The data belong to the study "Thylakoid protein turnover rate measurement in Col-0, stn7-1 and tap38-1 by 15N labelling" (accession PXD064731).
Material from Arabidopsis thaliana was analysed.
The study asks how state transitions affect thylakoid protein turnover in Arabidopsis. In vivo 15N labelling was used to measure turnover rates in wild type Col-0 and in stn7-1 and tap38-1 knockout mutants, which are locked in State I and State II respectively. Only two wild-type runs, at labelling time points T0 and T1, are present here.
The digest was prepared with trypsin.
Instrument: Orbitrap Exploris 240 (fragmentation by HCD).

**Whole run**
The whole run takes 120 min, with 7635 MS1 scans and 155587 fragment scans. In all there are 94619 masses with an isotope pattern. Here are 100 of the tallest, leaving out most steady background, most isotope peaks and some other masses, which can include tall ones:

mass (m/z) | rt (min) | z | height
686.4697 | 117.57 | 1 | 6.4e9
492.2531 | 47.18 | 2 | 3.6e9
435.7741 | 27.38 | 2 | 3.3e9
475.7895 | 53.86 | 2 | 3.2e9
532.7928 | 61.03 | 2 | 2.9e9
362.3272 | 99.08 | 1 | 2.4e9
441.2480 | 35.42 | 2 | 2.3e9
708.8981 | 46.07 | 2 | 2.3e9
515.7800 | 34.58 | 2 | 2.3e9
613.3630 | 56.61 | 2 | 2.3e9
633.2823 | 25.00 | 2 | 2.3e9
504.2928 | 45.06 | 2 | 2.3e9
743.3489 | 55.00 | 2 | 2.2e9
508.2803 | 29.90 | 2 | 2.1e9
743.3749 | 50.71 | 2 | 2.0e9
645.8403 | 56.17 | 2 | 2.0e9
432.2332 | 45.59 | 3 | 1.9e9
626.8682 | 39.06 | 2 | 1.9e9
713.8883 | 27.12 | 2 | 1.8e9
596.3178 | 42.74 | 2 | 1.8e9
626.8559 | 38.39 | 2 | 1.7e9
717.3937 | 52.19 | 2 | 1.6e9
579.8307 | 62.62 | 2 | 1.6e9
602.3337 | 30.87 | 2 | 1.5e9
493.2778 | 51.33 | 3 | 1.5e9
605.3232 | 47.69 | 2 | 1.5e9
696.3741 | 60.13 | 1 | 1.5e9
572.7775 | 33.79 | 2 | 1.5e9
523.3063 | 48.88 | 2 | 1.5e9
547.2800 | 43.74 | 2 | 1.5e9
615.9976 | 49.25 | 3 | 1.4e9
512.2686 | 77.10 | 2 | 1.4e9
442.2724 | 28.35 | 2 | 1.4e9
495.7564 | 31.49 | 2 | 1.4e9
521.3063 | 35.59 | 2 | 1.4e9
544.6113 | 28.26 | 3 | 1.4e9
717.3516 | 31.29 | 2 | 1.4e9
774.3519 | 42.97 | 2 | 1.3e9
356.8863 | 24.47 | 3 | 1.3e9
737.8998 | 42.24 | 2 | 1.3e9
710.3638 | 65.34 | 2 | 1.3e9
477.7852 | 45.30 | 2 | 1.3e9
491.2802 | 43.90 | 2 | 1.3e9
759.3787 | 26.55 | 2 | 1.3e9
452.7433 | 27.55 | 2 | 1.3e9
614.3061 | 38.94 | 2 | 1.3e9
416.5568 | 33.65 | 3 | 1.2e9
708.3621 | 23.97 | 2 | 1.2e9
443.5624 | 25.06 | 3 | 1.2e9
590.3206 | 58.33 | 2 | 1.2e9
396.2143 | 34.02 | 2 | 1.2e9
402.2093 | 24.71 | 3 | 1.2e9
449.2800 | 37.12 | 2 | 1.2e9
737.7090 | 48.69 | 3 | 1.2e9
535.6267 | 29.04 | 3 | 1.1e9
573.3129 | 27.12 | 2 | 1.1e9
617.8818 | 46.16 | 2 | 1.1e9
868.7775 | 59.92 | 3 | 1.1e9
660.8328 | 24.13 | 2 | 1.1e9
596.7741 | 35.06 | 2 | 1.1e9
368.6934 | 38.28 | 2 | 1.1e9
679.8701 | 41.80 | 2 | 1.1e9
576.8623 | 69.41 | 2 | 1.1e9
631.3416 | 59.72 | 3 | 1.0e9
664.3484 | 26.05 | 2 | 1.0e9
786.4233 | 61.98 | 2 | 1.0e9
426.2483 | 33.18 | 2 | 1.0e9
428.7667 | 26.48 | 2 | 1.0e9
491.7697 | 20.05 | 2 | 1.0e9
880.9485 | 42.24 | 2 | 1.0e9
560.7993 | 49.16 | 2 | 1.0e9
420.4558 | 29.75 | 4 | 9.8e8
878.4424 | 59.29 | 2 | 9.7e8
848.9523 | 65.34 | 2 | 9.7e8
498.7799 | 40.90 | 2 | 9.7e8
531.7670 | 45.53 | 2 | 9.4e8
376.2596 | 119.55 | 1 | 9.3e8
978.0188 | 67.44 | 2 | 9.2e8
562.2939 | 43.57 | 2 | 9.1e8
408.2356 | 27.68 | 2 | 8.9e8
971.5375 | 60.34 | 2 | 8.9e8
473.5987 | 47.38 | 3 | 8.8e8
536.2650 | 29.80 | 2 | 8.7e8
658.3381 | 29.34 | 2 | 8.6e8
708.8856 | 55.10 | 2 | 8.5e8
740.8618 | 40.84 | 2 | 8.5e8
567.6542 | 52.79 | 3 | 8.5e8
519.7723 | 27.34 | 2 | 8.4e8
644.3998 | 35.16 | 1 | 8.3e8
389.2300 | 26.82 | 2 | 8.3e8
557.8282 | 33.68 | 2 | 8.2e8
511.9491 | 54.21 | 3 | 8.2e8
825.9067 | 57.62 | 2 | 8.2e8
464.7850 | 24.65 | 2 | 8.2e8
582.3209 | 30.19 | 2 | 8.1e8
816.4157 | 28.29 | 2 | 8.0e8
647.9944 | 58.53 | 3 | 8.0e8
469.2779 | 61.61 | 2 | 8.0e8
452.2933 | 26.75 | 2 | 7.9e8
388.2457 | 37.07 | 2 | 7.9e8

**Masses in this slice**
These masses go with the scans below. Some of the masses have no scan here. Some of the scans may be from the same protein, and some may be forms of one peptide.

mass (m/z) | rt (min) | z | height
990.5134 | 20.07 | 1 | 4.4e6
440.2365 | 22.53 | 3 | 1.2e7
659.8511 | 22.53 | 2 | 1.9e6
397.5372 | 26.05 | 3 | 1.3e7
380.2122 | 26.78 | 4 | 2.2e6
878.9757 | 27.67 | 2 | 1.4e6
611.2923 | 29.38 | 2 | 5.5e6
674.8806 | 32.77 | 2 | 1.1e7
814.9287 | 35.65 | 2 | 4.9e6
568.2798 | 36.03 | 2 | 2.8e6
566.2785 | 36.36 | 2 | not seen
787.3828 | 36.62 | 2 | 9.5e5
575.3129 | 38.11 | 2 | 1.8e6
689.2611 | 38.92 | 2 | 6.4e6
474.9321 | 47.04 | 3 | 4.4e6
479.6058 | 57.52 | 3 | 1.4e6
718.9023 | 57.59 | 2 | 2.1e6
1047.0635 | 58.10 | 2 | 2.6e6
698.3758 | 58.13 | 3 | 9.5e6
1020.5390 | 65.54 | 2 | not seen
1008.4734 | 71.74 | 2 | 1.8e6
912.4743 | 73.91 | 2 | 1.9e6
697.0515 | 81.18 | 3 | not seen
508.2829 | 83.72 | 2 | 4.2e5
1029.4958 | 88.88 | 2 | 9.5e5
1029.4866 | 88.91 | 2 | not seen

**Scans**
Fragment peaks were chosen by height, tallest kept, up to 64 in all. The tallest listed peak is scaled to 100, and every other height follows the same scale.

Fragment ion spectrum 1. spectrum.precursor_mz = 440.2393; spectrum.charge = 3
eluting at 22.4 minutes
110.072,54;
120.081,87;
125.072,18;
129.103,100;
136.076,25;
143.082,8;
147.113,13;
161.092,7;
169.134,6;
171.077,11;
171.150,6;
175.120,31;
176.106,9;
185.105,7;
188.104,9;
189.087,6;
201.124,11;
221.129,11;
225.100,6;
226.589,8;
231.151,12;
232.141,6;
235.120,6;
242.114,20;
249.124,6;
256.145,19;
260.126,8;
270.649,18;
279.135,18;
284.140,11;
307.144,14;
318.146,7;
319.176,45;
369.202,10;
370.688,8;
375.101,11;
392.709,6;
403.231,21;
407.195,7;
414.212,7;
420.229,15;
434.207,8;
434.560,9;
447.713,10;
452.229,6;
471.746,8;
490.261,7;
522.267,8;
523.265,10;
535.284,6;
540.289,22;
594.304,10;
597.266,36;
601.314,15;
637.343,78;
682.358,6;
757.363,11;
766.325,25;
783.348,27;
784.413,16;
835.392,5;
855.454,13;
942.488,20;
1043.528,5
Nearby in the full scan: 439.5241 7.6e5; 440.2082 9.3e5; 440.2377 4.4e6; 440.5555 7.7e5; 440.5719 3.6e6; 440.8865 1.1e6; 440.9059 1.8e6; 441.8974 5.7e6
Fragment ions:
m/z 110.072: immonium H
m/z 120.081: immonium F
m/z 161.092: int(TS-28)
m/z 171.077: int(TS-18)
m/z 175.120: y1
m/z 189.087: int(TS)
m/z 221.129: int(FT-28)
m/z 235.120: int(PH)
m/z 242.114: int(TSA-18)
m/z 249.124: int(FT)
m/z 260.126: int(TSA)
m/z 270.649: y4^2+
m/z 319.176: y5^2+
m/z 392.709: y6^2+
m/z 403.231: y3
m/z 407.195: int(FTSA)
m/z 434.560: prec-17^3+
m/z 471.746: y8^2+
m/z 522.267: y9^2+
m/z 523.265: y4-17
m/z 535.284: b5
m/z 540.289: y4
m/z 637.343: y5
m/z 682.358: b6
m/z 784.413: y6
m/z 855.454: y7
m/z 942.488: y8
m/z 1043.528: y9
Best match: KFTSAFPHVER
Assignment confidence: 99%

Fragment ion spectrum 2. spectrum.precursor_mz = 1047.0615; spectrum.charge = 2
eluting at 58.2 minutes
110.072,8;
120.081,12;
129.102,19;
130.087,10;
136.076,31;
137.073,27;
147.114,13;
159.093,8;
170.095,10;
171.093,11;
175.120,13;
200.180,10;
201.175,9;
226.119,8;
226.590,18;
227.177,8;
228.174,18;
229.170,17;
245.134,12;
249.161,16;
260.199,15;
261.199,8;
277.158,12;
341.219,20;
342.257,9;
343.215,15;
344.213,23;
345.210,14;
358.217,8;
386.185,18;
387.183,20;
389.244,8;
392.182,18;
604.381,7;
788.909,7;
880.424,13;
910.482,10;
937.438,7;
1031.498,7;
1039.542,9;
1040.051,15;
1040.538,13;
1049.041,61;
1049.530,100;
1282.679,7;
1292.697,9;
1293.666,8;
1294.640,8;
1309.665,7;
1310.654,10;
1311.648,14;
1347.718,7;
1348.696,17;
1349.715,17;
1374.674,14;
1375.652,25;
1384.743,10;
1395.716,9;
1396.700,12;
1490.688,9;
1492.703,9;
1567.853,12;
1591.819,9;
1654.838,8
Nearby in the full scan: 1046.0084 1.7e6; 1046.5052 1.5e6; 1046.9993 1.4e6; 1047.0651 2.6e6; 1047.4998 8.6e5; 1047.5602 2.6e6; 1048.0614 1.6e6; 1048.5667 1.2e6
Fragment ions:
m/z 129.102: y1-18
m/z 130.087: y1-17
m/z 136.076: immonium Y
m/z 147.114: y1
m/z 249.161: a2
m/z 260.199: y2
m/z 277.158: b2
m/z 389.244: y3
m/z 392.182: b3
m/z 1591.819: b14
Best match: YIDLNKGEDSEILTLELK
Assignment confidence: 90%

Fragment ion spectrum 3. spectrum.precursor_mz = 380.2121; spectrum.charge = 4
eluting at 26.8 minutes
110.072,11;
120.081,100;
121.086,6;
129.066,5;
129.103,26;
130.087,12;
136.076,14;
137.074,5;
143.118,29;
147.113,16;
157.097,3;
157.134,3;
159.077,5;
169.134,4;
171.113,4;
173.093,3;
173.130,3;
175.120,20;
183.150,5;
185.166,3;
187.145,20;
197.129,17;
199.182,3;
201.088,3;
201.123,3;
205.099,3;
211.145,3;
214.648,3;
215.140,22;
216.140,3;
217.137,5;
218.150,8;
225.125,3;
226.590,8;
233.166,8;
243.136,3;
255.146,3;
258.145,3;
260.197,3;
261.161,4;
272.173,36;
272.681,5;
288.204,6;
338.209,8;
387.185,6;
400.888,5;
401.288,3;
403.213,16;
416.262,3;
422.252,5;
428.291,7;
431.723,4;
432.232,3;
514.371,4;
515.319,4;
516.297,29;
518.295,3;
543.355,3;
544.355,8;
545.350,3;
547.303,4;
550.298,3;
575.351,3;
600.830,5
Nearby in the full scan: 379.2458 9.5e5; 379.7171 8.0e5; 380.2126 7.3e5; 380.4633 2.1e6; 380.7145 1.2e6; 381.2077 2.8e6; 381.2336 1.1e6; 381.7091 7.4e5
Fragment ions:
m/z 110.072: immonium H
m/z 120.081: immonium F
m/z 129.103: y1-18
m/z 130.087: y1-17
m/z 147.113: y1
m/z 201.123: y2-17
m/z 205.099: b2
m/z 214.648: y4^2+
m/z 218.150: y2
m/z 400.888: y11^3+
m/z 428.291: y4
m/z 515.319: y5
m/z 600.830: y11^2+
Best match: FGLPSHNHLSPIAK
Assignment confidence: 90%

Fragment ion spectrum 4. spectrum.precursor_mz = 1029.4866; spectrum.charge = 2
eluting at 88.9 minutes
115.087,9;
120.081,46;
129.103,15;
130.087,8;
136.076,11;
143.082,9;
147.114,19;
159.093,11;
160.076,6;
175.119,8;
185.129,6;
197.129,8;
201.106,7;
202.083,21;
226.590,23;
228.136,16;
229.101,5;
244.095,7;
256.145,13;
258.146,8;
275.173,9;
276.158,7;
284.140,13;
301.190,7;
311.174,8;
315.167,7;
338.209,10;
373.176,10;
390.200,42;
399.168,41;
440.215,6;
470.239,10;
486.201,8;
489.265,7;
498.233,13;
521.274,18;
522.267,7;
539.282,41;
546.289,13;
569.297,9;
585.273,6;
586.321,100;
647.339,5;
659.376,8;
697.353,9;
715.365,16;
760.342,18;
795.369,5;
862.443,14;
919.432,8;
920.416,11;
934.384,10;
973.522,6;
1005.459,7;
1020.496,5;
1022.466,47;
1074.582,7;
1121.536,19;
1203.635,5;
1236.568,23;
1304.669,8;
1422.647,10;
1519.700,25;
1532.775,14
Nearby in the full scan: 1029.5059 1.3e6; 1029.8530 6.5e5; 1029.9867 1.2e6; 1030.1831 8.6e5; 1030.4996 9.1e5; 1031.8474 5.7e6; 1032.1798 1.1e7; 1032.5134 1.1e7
Fragment ions:
m/z 120.081: immonium F
m/z 129.103: y1-18
m/z 130.087: y1-17
m/z 147.114: y1
m/z 159.093: immonium W
m/z 197.129: a2
m/z 202.083: int(NS)
m/z 228.136: int(LN)
m/z 244.095: int(NE)
m/z 256.145: int(PW-28)
m/z 258.146: y2-18
m/z 276.158: y2
m/z 284.140: int(PW)
m/z 311.174: int(PVN)
m/z 315.167: int(LNS)
m/z 338.209: b3
m/z 373.176: y3-17
m/z 390.200: y3
m/z 399.168: int(PWD)
m/z 440.215: int(EPVN)
m/z 486.201: int(SPWD)
m/z 489.265: y4
m/z 521.274: b5-18
m/z 539.282: b5
m/z 569.297: y5-17
m/z 586.321: y5
m/z 697.353: y6-18
m/z 715.365: y6
m/z 760.342: y12^2+
m/z 862.443: y7
m/z 919.432: b8-18
m/z 920.416: b8-17
m/z 1020.496: prec-18^2+
m/z 1022.466: y8
m/z 1121.536: y9
m/z 1236.568: y10
m/z 1422.647: y11
m/z 1519.700: y12
Best match: [-17.0265]-QLLNSPWDVC[+57.0215]FEPVNEK
Assignment confidence: 99%
Probably co-isolated: LAFSEVLSSDTVFSAPMTETNSLLGVDQK, 3+, precursor 1029.52. Ions: b2 185.129, y2 275.173, y5 546.289, b6 647.339, y6 659.376, y10 1074.582, y11 1203.635, y12 1304.669, y14 1532.775

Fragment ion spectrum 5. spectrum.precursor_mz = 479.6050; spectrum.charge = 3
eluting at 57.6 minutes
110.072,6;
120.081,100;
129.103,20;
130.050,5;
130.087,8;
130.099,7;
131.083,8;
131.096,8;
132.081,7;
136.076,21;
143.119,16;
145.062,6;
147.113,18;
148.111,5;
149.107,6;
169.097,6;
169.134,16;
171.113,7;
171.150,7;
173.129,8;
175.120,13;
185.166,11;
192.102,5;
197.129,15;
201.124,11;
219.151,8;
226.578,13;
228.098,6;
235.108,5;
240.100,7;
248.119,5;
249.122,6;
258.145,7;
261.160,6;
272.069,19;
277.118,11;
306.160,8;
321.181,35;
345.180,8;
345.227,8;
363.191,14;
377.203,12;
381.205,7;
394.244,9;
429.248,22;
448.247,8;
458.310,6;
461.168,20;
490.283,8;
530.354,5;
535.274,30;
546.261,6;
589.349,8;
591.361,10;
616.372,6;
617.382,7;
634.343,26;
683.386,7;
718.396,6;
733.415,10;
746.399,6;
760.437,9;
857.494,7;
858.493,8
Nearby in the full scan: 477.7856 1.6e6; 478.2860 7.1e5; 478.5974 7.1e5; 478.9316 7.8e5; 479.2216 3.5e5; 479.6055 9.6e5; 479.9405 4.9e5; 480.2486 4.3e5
Fragment ions:
m/z 120.081: immonium F
m/z 129.103: y1-18
m/z 130.087: y1-17
m/z 145.062: b2
m/z 147.113: y1
m/z 228.098: b3-18
m/z 258.145: y2-18
m/z 345.180: b4
m/z 377.203: y3
m/z 448.247: y4
m/z 535.274: y5
m/z 634.343: y6
m/z 733.415: y7
Best match: GSTVVLFVVSATEK
Assignment confidence: 99%

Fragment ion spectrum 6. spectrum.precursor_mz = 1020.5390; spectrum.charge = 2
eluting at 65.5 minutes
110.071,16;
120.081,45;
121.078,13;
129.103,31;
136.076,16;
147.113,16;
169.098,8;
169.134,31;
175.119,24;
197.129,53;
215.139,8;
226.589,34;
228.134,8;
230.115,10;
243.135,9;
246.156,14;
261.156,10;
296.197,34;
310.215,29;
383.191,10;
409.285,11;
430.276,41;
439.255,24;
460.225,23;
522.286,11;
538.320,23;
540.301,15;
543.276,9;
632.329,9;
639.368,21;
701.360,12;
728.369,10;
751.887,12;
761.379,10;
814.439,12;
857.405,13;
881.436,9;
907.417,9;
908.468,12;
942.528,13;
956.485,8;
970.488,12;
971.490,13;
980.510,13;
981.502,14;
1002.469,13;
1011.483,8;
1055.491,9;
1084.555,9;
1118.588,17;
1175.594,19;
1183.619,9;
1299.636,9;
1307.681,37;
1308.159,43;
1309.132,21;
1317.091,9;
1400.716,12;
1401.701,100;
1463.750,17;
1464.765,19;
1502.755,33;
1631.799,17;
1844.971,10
Fragment ions:
m/z 120.081: immonium F
m/z 169.134: a2
m/z 175.119: y1
m/z 197.129: b2
m/z 215.139: int(LE-28)
m/z 243.135: int(LE)
m/z 246.156: y2
m/z 296.197: b3
m/z 310.215: int(PVL)
m/z 409.285: b4
m/z 430.276: y4
m/z 439.255: int(PVLE)
m/z 538.320: b5
m/z 540.301: int(PVLET)
m/z 632.329: y6
m/z 639.368: b6
m/z 701.360: y13^2+
m/z 751.887: y14^2+
m/z 761.379: y7
m/z 1118.588: y10
m/z 1175.594: y11
m/z 1401.701: y13
m/z 1502.755: y14
m/z 1631.799: y15
Best match: VPVLETPEGPIFESN[+0.9840]AIAR
Assignment confidence: 99%

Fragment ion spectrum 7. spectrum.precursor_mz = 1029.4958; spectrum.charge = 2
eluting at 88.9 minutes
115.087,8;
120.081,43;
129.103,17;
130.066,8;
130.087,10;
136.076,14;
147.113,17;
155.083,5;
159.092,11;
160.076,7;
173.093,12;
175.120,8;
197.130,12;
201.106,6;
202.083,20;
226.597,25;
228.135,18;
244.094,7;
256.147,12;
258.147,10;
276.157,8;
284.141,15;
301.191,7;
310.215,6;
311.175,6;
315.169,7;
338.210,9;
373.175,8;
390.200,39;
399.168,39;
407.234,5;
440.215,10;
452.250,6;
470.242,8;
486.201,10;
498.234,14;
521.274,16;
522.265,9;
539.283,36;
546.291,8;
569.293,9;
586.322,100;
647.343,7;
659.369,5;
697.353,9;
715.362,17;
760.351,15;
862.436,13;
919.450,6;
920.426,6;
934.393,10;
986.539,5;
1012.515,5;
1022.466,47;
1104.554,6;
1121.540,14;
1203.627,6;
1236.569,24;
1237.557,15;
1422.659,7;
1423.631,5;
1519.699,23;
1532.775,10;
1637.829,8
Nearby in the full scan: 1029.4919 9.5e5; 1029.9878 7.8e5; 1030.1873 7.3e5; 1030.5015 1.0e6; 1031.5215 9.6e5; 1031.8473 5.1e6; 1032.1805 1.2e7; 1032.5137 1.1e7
Same precursor as scan 4 and at about the same time. The peaks in common include scan 4's y6, y7, y8, y9, y10, y11, y12 and y12^2+.
Fragment ions:
m/z 120.081: immonium F
m/z 129.103: y1-18
m/z 130.087: y1-17
m/z 147.113: y1
m/z 159.092: immonium W
m/z 197.130: a2
m/z 202.083: int(NS)
m/z 228.135: int(LN)
m/z 244.094: int(NE)
m/z 256.147: int(PW-28)
m/z 258.147: y2-18
m/z 276.157: y2
m/z 284.141: int(PW)
m/z 310.215: a3
m/z 311.175: int(PVN)
m/z 315.169: int(LNS)
m/z 338.210: b3
m/z 373.175: y3-17
m/z 390.200: y3
m/z 399.168: int(PWD)
m/z 440.215: int(EPVN)
m/z 452.250: b4
m/z 486.201: int(SPWD)
m/z 498.234: int(PWDV)
m/z 521.274: b5-18
m/z 522.265: b5-17
m/z 539.283: b5
m/z 569.293: y5-17
m/z 586.322: y5
m/z 697.353: y6-18
m/z 715.362: y6
m/z 760.351: y12^2+
m/z 862.436: y7
m/z 920.426: b8-17
m/z 1022.466: y8
m/z 1121.540: y9
m/z 1236.569: y10
m/z 1422.659: y11
m/z 1519.699: y12
Best match: [-17.0265]-QLLNSPWDVC[+57.0215]FEPVNEK
Assignment confidence: 99%
Probably co-isolated: LAFSEVLSSDTVFSAPMTETNSLLGVDQK, 3+, precursor 1029.52. Ions: y5 546.291, b6 647.343, y11 1203.627, y14 1532.775

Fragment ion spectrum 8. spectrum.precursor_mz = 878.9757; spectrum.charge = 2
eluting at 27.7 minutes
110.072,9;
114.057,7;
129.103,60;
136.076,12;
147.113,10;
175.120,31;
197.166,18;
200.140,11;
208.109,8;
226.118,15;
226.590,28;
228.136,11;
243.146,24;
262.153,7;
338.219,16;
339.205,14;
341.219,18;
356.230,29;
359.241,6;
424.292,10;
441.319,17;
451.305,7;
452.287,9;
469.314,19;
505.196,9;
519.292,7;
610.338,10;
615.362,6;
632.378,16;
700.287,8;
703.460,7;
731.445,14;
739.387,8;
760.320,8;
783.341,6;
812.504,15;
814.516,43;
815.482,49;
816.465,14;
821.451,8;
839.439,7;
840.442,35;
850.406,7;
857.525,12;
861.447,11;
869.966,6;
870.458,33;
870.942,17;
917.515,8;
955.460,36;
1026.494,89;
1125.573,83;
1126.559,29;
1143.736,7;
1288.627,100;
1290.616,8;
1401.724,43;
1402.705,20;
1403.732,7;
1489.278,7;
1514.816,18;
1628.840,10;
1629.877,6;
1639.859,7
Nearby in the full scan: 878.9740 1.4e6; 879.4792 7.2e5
Fragment ions:
m/z 110.072: immonium H
m/z 136.076: immonium Y
m/z 175.120: y1
m/z 200.140: int(NL-28)
m/z 226.118: b2-17
m/z 228.136: int(NL)
m/z 243.146: b2
m/z 338.219: b3-18
m/z 339.205: b3-17
m/z 341.219: int(NLL)
m/z 356.230: b3
m/z 359.241: y3
m/z 441.319: a4
m/z 451.305: b4-18
m/z 452.287: b4-17
m/z 469.314: b4
m/z 610.338: y5
m/z 615.362: b5-17
m/z 632.378: b5
m/z 731.445: b6
m/z 739.387: y6
m/z 840.442: y7
m/z 869.966: prec-18^2+
m/z 870.458: prec-17^2+
m/z 917.515: b8
m/z 955.460: y8
m/z 1026.494: y9
m/z 1125.573: y10
m/z 1288.627: y11
m/z 1401.724: y12
m/z 1514.816: y13
m/z 1628.840: y14
Best match: KNLLYVADTENHALR
Assignment confidence: 99%

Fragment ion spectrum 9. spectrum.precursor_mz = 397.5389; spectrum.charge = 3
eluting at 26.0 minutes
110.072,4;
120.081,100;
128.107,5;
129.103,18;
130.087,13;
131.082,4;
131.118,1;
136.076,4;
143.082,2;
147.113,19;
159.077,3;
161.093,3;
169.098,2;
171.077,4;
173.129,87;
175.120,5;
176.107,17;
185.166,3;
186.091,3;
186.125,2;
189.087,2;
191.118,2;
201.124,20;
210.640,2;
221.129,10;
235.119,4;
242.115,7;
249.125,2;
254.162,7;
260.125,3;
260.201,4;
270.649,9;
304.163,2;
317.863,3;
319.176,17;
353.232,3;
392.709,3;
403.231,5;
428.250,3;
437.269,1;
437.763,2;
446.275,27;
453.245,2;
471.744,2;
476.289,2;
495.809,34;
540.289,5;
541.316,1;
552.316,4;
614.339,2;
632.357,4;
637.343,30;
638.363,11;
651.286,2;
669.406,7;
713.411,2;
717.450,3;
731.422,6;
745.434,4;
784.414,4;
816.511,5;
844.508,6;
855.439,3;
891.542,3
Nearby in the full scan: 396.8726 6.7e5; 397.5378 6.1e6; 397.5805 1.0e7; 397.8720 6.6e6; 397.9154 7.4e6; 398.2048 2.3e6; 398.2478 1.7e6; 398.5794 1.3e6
Relative to scan 1, the neutral mass is about 128.10 Da lighter. Shared peaks include that scan's y3, y4, y4^2+, y5, y5^2+, y6, y6^2+ and y8^2+.
Fragment ions:
m/z 110.072: immonium H
m/z 120.081: immonium F
m/z 175.120: y1
m/z 221.129: a2
m/z 242.115: int(TSA-18)
m/z 249.125: b2
m/z 260.125: int(TSA)
m/z 270.649: y4^2+
m/z 304.163: y2
m/z 319.176: y5^2+
m/z 392.709: y6^2+
m/z 403.231: y3
m/z 471.744: y8^2+
m/z 540.289: y4
m/z 637.343: y5
m/z 784.414: y6
Best match: FTSAFPHVER
Assignment confidence: 99%

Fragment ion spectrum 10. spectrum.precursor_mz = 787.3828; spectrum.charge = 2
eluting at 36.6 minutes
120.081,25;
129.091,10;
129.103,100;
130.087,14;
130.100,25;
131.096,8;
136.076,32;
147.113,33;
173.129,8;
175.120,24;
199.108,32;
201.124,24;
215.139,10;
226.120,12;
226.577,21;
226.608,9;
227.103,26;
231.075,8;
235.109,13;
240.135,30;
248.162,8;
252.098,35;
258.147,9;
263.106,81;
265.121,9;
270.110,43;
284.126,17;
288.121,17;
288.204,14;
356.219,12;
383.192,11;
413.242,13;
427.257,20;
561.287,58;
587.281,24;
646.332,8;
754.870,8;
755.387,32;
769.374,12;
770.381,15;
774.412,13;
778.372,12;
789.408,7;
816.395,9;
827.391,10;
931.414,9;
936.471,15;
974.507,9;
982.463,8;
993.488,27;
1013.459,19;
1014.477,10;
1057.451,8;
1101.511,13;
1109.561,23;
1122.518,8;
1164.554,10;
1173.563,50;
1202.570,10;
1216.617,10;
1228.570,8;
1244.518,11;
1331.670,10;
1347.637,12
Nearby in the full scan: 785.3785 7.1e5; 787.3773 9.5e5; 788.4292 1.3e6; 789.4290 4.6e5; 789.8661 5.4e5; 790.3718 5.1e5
Fragment ions:
m/z 120.081: immonium F
m/z 129.103: y1-18
m/z 130.087: y1-17
m/z 147.113: y1
m/z 199.108: a2
m/z 226.120: int(GPA)
m/z 227.103: b2
m/z 258.147: y2-18
m/z 284.126: b3
m/z 561.287: y5
m/z 778.372: prec-18^2+
m/z 789.408: y7
m/z 936.471: y8
m/z 993.488: y9
m/z 1013.459: b10
m/z 1122.518: y10
m/z 1347.637: y13
Best match: PEGPAEGFIDPSTEK
Assignment confidence: 99%

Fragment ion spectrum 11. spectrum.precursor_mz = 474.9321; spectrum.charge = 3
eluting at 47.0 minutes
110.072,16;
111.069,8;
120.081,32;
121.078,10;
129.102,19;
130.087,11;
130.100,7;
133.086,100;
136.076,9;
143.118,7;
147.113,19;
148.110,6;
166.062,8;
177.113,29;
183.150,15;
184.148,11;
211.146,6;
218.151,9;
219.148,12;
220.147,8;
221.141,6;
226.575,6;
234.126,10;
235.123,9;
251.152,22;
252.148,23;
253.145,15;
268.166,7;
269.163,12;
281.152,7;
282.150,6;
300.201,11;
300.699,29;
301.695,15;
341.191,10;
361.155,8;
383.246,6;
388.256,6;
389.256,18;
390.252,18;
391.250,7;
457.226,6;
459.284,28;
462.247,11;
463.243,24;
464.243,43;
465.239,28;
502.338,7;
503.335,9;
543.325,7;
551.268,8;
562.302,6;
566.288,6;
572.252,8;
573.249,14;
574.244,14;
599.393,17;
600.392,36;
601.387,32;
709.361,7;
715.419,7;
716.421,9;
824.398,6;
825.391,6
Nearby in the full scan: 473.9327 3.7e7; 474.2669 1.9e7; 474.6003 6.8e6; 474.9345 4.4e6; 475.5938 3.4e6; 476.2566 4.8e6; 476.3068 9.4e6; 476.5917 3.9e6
Fragment ions:
m/z 120.081: immonium F
m/z 129.102: y1-18
m/z 130.087: y1-17
m/z 147.113: y1
m/z 281.152: y6^2+
m/z 389.256: y4
Best match: KINLM[+15.9949]FVGDGKGK
Assignment confidence: 30%

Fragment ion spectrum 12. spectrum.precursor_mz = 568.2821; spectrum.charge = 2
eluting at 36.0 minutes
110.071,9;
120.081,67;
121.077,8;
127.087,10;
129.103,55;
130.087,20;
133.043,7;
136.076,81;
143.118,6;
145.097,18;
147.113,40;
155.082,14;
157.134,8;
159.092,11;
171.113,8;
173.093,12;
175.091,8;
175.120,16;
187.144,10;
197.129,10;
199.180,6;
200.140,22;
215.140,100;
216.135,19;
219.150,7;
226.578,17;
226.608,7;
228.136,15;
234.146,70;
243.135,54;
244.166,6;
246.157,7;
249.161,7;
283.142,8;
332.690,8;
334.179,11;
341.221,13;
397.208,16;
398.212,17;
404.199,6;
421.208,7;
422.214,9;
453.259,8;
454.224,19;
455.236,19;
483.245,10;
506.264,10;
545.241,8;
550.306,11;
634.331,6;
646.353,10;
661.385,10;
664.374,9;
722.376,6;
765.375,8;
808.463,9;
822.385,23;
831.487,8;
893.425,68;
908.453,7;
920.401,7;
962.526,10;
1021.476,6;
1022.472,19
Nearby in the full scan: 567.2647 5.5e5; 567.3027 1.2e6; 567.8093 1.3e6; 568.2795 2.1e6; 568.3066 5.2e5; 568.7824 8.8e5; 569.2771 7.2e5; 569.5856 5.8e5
Fragment ions:
m/z 129.103: y1-18
m/z 130.087: y1-17
m/z 147.113: y1
m/z 215.140: a2
m/z 243.135: b2
m/z 506.264: y4
m/z 634.331: y5
m/z 765.375: y6
m/z 822.385: y7
m/z 893.425: y8
m/z 1022.472: y9
Best match: LEAGMQDMLK
Assignment confidence: 99%

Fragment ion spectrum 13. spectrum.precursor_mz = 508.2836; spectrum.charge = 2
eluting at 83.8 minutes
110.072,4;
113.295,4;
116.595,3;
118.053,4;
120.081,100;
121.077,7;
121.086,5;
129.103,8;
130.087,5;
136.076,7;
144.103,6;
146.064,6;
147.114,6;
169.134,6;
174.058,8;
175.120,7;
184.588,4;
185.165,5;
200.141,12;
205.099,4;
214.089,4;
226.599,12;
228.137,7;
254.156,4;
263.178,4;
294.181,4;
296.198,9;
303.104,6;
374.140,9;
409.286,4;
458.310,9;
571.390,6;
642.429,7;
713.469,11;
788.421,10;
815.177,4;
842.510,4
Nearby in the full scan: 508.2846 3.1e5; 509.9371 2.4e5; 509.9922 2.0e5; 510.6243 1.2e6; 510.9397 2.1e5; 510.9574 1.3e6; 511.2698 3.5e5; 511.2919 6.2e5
Fragment ions:
m/z 146.064: a1
m/z 174.058: b1
m/z 175.120: y1
m/z 303.104: b2
m/z 374.140: b3
m/z 458.310: y4
m/z 571.390: y5
m/z 642.429: y6
m/z 713.469: y7
m/z 842.510: y8
Best match: [+42.0106]-MEAALGLLR
Assignment confidence: 99%

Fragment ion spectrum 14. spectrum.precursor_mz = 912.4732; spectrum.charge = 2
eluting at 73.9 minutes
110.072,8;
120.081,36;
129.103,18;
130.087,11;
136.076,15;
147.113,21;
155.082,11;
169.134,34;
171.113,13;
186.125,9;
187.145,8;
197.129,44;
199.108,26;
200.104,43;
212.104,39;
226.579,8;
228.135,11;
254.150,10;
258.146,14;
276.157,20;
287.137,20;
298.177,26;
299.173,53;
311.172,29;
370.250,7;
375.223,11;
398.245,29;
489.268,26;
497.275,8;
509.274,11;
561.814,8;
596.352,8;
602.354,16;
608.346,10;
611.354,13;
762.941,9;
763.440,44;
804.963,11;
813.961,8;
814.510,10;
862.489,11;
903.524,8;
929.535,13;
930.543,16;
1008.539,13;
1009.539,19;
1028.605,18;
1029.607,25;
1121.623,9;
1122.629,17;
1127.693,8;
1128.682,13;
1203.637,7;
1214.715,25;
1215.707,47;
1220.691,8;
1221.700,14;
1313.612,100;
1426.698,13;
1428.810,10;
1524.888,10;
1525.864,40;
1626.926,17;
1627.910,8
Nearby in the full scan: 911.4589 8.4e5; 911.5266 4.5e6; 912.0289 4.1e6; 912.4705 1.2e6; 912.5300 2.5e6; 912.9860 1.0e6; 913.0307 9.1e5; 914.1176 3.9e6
Fragment ions:
m/z 120.081: immonium F
m/z 200.104: b2
m/z 299.173: b3
m/z 398.245: b4
m/z 1313.612: y12
m/z 1426.698: y13
Best match: AQVVIPFNAFGTMAMAR
Assignment confidence: 90%
Probably co-isolated: VPTPNVSVVDLVINVEK, 2+, precursor 911.53. Ions: y1 147.113, b2 197.129, y2 276.157, b3 298.177, y3 375.223, y4 489.268, b5 509.274, y5 602.354, b6 608.346, y7 814.510, y8 929.535, b10 1008.539, y9 1028.605, b11 1121.623, b12 1220.691

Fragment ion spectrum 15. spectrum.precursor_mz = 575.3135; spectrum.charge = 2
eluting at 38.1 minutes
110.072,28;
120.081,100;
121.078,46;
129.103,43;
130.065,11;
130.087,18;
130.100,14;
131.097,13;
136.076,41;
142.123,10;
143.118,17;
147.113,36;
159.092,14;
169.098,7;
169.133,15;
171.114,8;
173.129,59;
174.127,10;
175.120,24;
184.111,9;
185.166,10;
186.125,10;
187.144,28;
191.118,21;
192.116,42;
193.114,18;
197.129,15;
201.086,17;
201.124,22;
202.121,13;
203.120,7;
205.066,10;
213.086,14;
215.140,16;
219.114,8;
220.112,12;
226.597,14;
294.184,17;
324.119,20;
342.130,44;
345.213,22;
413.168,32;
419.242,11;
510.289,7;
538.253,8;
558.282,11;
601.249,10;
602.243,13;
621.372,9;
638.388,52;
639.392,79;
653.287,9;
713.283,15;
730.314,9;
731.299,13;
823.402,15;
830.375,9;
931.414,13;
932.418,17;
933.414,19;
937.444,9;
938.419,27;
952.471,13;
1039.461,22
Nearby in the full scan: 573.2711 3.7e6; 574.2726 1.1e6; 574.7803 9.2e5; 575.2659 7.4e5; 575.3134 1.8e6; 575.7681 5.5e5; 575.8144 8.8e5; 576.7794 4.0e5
Fragment ions:
m/z 129.103: y1-18
m/z 130.087: y1-17
m/z 147.113: y1
m/z 213.086: b2
m/z 324.119: b3-18
m/z 342.130: b3
m/z 345.213: y3
m/z 413.168: b4
m/z 638.388: y6
Best match: [-17.0265]-QTEAVPPVPTK
Assignment confidence: 75%

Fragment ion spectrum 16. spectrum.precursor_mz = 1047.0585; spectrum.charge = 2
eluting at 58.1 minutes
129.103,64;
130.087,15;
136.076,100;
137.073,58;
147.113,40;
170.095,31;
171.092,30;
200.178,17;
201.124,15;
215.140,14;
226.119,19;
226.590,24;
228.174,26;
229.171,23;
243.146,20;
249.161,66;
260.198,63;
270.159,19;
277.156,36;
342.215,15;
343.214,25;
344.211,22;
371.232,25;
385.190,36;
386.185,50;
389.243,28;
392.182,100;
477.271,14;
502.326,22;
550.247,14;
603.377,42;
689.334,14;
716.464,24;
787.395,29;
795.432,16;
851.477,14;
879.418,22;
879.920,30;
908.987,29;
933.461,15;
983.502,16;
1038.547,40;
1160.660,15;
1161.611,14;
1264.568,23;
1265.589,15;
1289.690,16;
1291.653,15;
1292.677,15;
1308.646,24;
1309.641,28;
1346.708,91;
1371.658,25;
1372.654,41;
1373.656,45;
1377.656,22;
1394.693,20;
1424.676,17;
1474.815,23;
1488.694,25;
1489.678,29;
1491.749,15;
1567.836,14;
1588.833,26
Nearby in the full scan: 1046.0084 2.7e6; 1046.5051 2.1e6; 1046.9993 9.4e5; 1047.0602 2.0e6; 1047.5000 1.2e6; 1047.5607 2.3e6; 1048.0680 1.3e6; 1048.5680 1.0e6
The same precursor as scan 2 and at about the same time. Shared peaks include scan 2's b2, b3, y1, y2 and y3.
Fragment ions:
m/z 129.103: y1-18
m/z 130.087: y1-17
m/z 136.076: immonium Y
m/z 147.113: y1
m/z 215.140: int(LT)
m/z 243.146: int(NK)
m/z 249.161: a2
m/z 260.198: y2
m/z 277.156: b2
m/z 371.232: y3-18
m/z 389.243: y3
m/z 392.182: b3
m/z 502.326: y4
m/z 603.377: y5
m/z 689.334: b12^2+
m/z 716.464: y6
m/z 787.395: b7-17
m/z 851.477: y15^2+
m/z 908.987: y16^2+
m/z 933.461: b8
m/z 1038.547: prec-17^2+
m/z 1160.660: y10
m/z 1264.568: b11
m/z 1289.690: y11
m/z 1346.708: y12
m/z 1377.656: b12
m/z 1474.815: y13
m/z 1588.833: y14
Best match: YIDLNKGEDSEILTLELK
Assignment confidence: 99%

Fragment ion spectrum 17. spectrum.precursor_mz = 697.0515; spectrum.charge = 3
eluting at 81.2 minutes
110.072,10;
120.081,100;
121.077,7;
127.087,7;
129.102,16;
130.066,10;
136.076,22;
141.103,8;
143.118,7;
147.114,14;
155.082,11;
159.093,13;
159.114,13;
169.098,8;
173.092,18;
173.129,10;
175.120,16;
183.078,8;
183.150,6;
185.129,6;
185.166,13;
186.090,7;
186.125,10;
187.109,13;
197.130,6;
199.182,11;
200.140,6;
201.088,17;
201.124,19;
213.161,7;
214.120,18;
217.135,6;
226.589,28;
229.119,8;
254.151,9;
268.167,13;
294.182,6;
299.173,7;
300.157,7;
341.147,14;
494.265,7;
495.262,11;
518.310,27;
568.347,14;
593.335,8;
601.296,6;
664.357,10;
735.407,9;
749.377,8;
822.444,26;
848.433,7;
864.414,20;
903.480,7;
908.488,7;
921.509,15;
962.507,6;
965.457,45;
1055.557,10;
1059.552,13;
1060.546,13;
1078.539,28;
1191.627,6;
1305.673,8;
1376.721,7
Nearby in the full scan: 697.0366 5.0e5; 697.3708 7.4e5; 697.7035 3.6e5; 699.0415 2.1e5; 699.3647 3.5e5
Fragment ions:
m/z 120.081: immonium F
m/z 129.102: y1-18
m/z 147.114: y1
m/z 199.182: a2
m/z 254.151: int(GVP)
m/z 294.182: y2
m/z 299.173: int(IGQ)
m/z 300.157: int(VAE)
m/z 341.147: int(PQD)
m/z 494.265: y4
m/z 568.347: b6
m/z 593.335: y5
m/z 735.407: y7
m/z 822.444: y8
m/z 903.480: y17^2+
m/z 908.488: b9
m/z 921.509: y9
m/z 1055.557: b10
Best match: LIGQGVPQDFLVSAAVAEFK
Assignment confidence: 99%

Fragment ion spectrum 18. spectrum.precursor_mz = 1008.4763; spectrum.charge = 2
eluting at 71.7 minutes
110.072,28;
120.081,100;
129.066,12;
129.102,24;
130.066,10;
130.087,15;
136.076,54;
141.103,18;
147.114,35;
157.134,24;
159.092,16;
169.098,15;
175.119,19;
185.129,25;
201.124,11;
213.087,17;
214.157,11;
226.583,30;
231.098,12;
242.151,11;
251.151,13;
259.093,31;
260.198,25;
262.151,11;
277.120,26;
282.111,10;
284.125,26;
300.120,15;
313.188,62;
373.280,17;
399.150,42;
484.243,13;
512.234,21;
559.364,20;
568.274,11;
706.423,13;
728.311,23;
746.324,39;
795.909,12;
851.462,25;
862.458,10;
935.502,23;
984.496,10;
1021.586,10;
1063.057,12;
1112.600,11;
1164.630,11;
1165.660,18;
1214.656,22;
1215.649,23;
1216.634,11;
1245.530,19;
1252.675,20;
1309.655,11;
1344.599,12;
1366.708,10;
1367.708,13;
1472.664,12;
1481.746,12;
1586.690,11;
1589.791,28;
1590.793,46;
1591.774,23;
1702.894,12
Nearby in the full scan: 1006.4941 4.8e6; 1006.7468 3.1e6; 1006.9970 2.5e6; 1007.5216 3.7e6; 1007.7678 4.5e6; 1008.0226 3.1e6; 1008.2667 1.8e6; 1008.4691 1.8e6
Fragment ions:
m/z 120.081: immonium F
m/z 129.102: y1-18
m/z 130.087: y1-17
m/z 147.114: y1
m/z 159.092: immonium W
m/z 231.098: a2
m/z 259.093: b2
m/z 260.198: y2
m/z 373.280: y3
m/z 559.364: y4
m/z 706.423: y5
m/z 1021.586: y8
m/z 1252.675: y11
m/z 1367.708: y12
m/z 1481.746: y13
Best match: EEFENDSGSSQ[+0.9840]VFWLLK
Assignment confidence: 55%
Next best: EEFENDSGSSQVFWLLK at M+1, probability 25%; EEFEN[+0.9840]DSGSSQVFWLLK, probability 15%

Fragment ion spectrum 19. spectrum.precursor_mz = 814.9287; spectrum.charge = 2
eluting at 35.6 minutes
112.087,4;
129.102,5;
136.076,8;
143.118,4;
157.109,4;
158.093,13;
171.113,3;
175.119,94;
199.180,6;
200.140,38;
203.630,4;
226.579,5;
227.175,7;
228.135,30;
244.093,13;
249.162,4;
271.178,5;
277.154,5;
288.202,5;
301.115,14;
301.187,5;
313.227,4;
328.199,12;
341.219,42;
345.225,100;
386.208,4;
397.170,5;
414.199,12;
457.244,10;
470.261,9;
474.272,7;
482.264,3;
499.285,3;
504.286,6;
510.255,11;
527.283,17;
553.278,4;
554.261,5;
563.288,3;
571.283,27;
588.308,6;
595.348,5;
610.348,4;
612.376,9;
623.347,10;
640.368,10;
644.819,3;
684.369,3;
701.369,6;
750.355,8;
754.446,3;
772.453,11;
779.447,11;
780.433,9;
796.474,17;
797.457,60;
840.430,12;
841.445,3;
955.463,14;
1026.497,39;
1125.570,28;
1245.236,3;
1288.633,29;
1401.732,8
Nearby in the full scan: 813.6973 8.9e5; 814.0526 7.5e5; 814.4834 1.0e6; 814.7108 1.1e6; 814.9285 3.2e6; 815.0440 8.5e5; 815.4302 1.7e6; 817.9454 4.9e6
Against scan 8, the neutral mass is about 128.09 Da lighter. Recurring here: that scan's y1, y5, y7, y8, y9, y10, y11 and y12. Moved by the same mass: scan 8's b3 to 228.135 (b2 here), b4 to 341.219 (b3 here), b5 to 504.286 (b4 here).
Fragment ions:
m/z 112.087: immonium R-17
m/z 136.076: immonium Y
m/z 143.118: int(VA-28)
m/z 157.109: y1-18
m/z 158.093: y1-17
m/z 171.113: int(VA)
m/z 175.119: y1
m/z 199.180: int(LL-28)
m/z 200.140: a2
m/z 227.175: int(LL)
m/z 228.135: b2
m/z 244.093: int(EN)
m/z 249.162: int(LY-28)
m/z 271.178: y2-17
m/z 277.154: int(LY)
m/z 288.202: y2
m/z 313.227: a3
m/z 341.219: b3
m/z 504.286: b4
m/z 563.288: y10^2+
m/z 610.348: y5
m/z 644.819: y11^2+
m/z 701.369: y12^2+
m/z 840.430: y7
m/z 955.463: y8
m/z 1026.497: y9
m/z 1125.570: y10
m/z 1288.633: y11
m/z 1401.732: y12
Best match: NLLYVADTENHALR
Assignment confidence: 99%

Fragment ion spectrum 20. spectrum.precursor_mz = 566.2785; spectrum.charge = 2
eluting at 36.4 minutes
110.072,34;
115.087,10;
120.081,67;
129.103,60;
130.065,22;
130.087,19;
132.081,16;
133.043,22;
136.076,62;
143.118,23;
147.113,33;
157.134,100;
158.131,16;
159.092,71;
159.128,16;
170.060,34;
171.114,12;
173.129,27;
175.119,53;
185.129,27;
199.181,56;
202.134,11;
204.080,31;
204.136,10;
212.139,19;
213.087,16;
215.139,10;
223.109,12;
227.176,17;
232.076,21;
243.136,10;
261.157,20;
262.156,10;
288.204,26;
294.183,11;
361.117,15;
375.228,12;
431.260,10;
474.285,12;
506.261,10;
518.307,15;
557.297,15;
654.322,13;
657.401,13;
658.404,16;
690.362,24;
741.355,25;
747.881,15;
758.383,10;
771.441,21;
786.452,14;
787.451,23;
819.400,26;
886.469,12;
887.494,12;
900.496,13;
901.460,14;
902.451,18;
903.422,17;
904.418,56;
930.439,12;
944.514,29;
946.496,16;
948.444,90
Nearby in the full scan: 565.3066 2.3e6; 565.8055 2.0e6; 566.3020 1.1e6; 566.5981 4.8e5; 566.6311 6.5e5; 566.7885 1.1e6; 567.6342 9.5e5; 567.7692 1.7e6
Fragment ions:
m/z 129.103: y1-18
m/z 130.087: y1-17
m/z 133.043: a1
m/z 147.113: y1
m/z 159.092: immonium W
m/z 204.080: a2
m/z 232.076: b2
m/z 361.117: b3
m/z 375.228: y3
m/z 771.441: y6
m/z 900.496: y7
Best match: C[+57.0215]AEPWIEVK
Assignment confidence: 95%

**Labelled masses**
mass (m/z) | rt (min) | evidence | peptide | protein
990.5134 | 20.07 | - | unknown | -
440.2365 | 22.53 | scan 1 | KFTSAFPHVER | At1g57720
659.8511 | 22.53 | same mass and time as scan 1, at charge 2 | KFTSAFPHVER | At1g57720
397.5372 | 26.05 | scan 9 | FTSAFPHVER | At1g57720
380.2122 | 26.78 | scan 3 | FGLPSHNHLSPIAK | ABCF4
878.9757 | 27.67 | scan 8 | KNLLYVADTENHALR | SOQ1
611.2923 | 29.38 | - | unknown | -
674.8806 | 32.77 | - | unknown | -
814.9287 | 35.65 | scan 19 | NLLYVADTENHALR | SOQ1
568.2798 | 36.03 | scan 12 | LEAGMQDMLK | CYP38
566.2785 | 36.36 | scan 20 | C[+57.0215]AEPWIEVK | PPD6
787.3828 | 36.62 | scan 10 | PEGPAEGFIDPSTEK | CYP38
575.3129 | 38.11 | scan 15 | [-17.0265]-QTEAVPPVPTK (uncertain) | At1g57720, if the peptide is right
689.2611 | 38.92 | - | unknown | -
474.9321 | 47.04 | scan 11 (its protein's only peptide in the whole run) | KINLM[+15.9949]FVGDGKGK (only a guess) | PME34, if the peptide is right (rests on one peptide)
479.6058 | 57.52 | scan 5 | GSTVVLFVVSATEK | PPD6
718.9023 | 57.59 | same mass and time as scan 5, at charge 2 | GSTVVLFVVSATEK | PPD6
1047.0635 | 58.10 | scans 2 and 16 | YIDLNKGEDSEILTLELK | SOQ1
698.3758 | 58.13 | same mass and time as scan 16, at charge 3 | YIDLNKGEDSEILTLELK | SOQ1
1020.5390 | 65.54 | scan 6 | VPVLETPEGPIFESN[+0.9840]AIAR | At1g57720
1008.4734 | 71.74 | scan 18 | EEFENDSGSSQ[+0.9840]VFWLLK (modification uncertain) | CYP38
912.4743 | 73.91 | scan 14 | AQVVIPFNAFGTMAMAR | CYP38
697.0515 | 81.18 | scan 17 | LIGQGVPQDFLVSAAVAEFK | CCS
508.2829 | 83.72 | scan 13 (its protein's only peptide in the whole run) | [+42.0106]-MEAALGLLR | At1g71790 (rests on one peptide)
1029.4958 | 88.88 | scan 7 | [-17.0265]-QLLNSPWDVC[+57.0215]FEPVNEK | SOQ1
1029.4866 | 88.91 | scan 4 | [-17.0265]-QLLNSPWDVC[+57.0215]FEPVNEK | SOQ1

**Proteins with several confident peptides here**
- Scans 1, 6 and 9: 3 peptides of Probable elongation factor 1-gamma 2 (At1g57720, Q9FVT2). These scans cover residues 54-72 and 178-188 of its 413 residues. Scan 15 may belong here too.
- Scans 2, 4, 7, 8, 16 and 19: 4 peptides of Protein SUPPRESSOR OF QUENCHING 1, chloroplastic (SOQ1, Q8VZ10). These scans cover residues 634-648, 679-695 and 883-900 of its 1055 residues.
- Scans 5 and 20: 2 peptides of PsbP domain-containing protein 6, chloroplastic (PPD6, Q9LXX5). These scans cover residues 132-140 and 231-244 of its 262 residues.
- Scans 10, 12, 14 and 18: 4 peptides of Peptidyl-prolyl cis-trans isomerase CYP38, chloroplastic (CYP38, Q9SSA5). These scans cover residues 180-189, 301-315 and 345-378 of its 437 residues.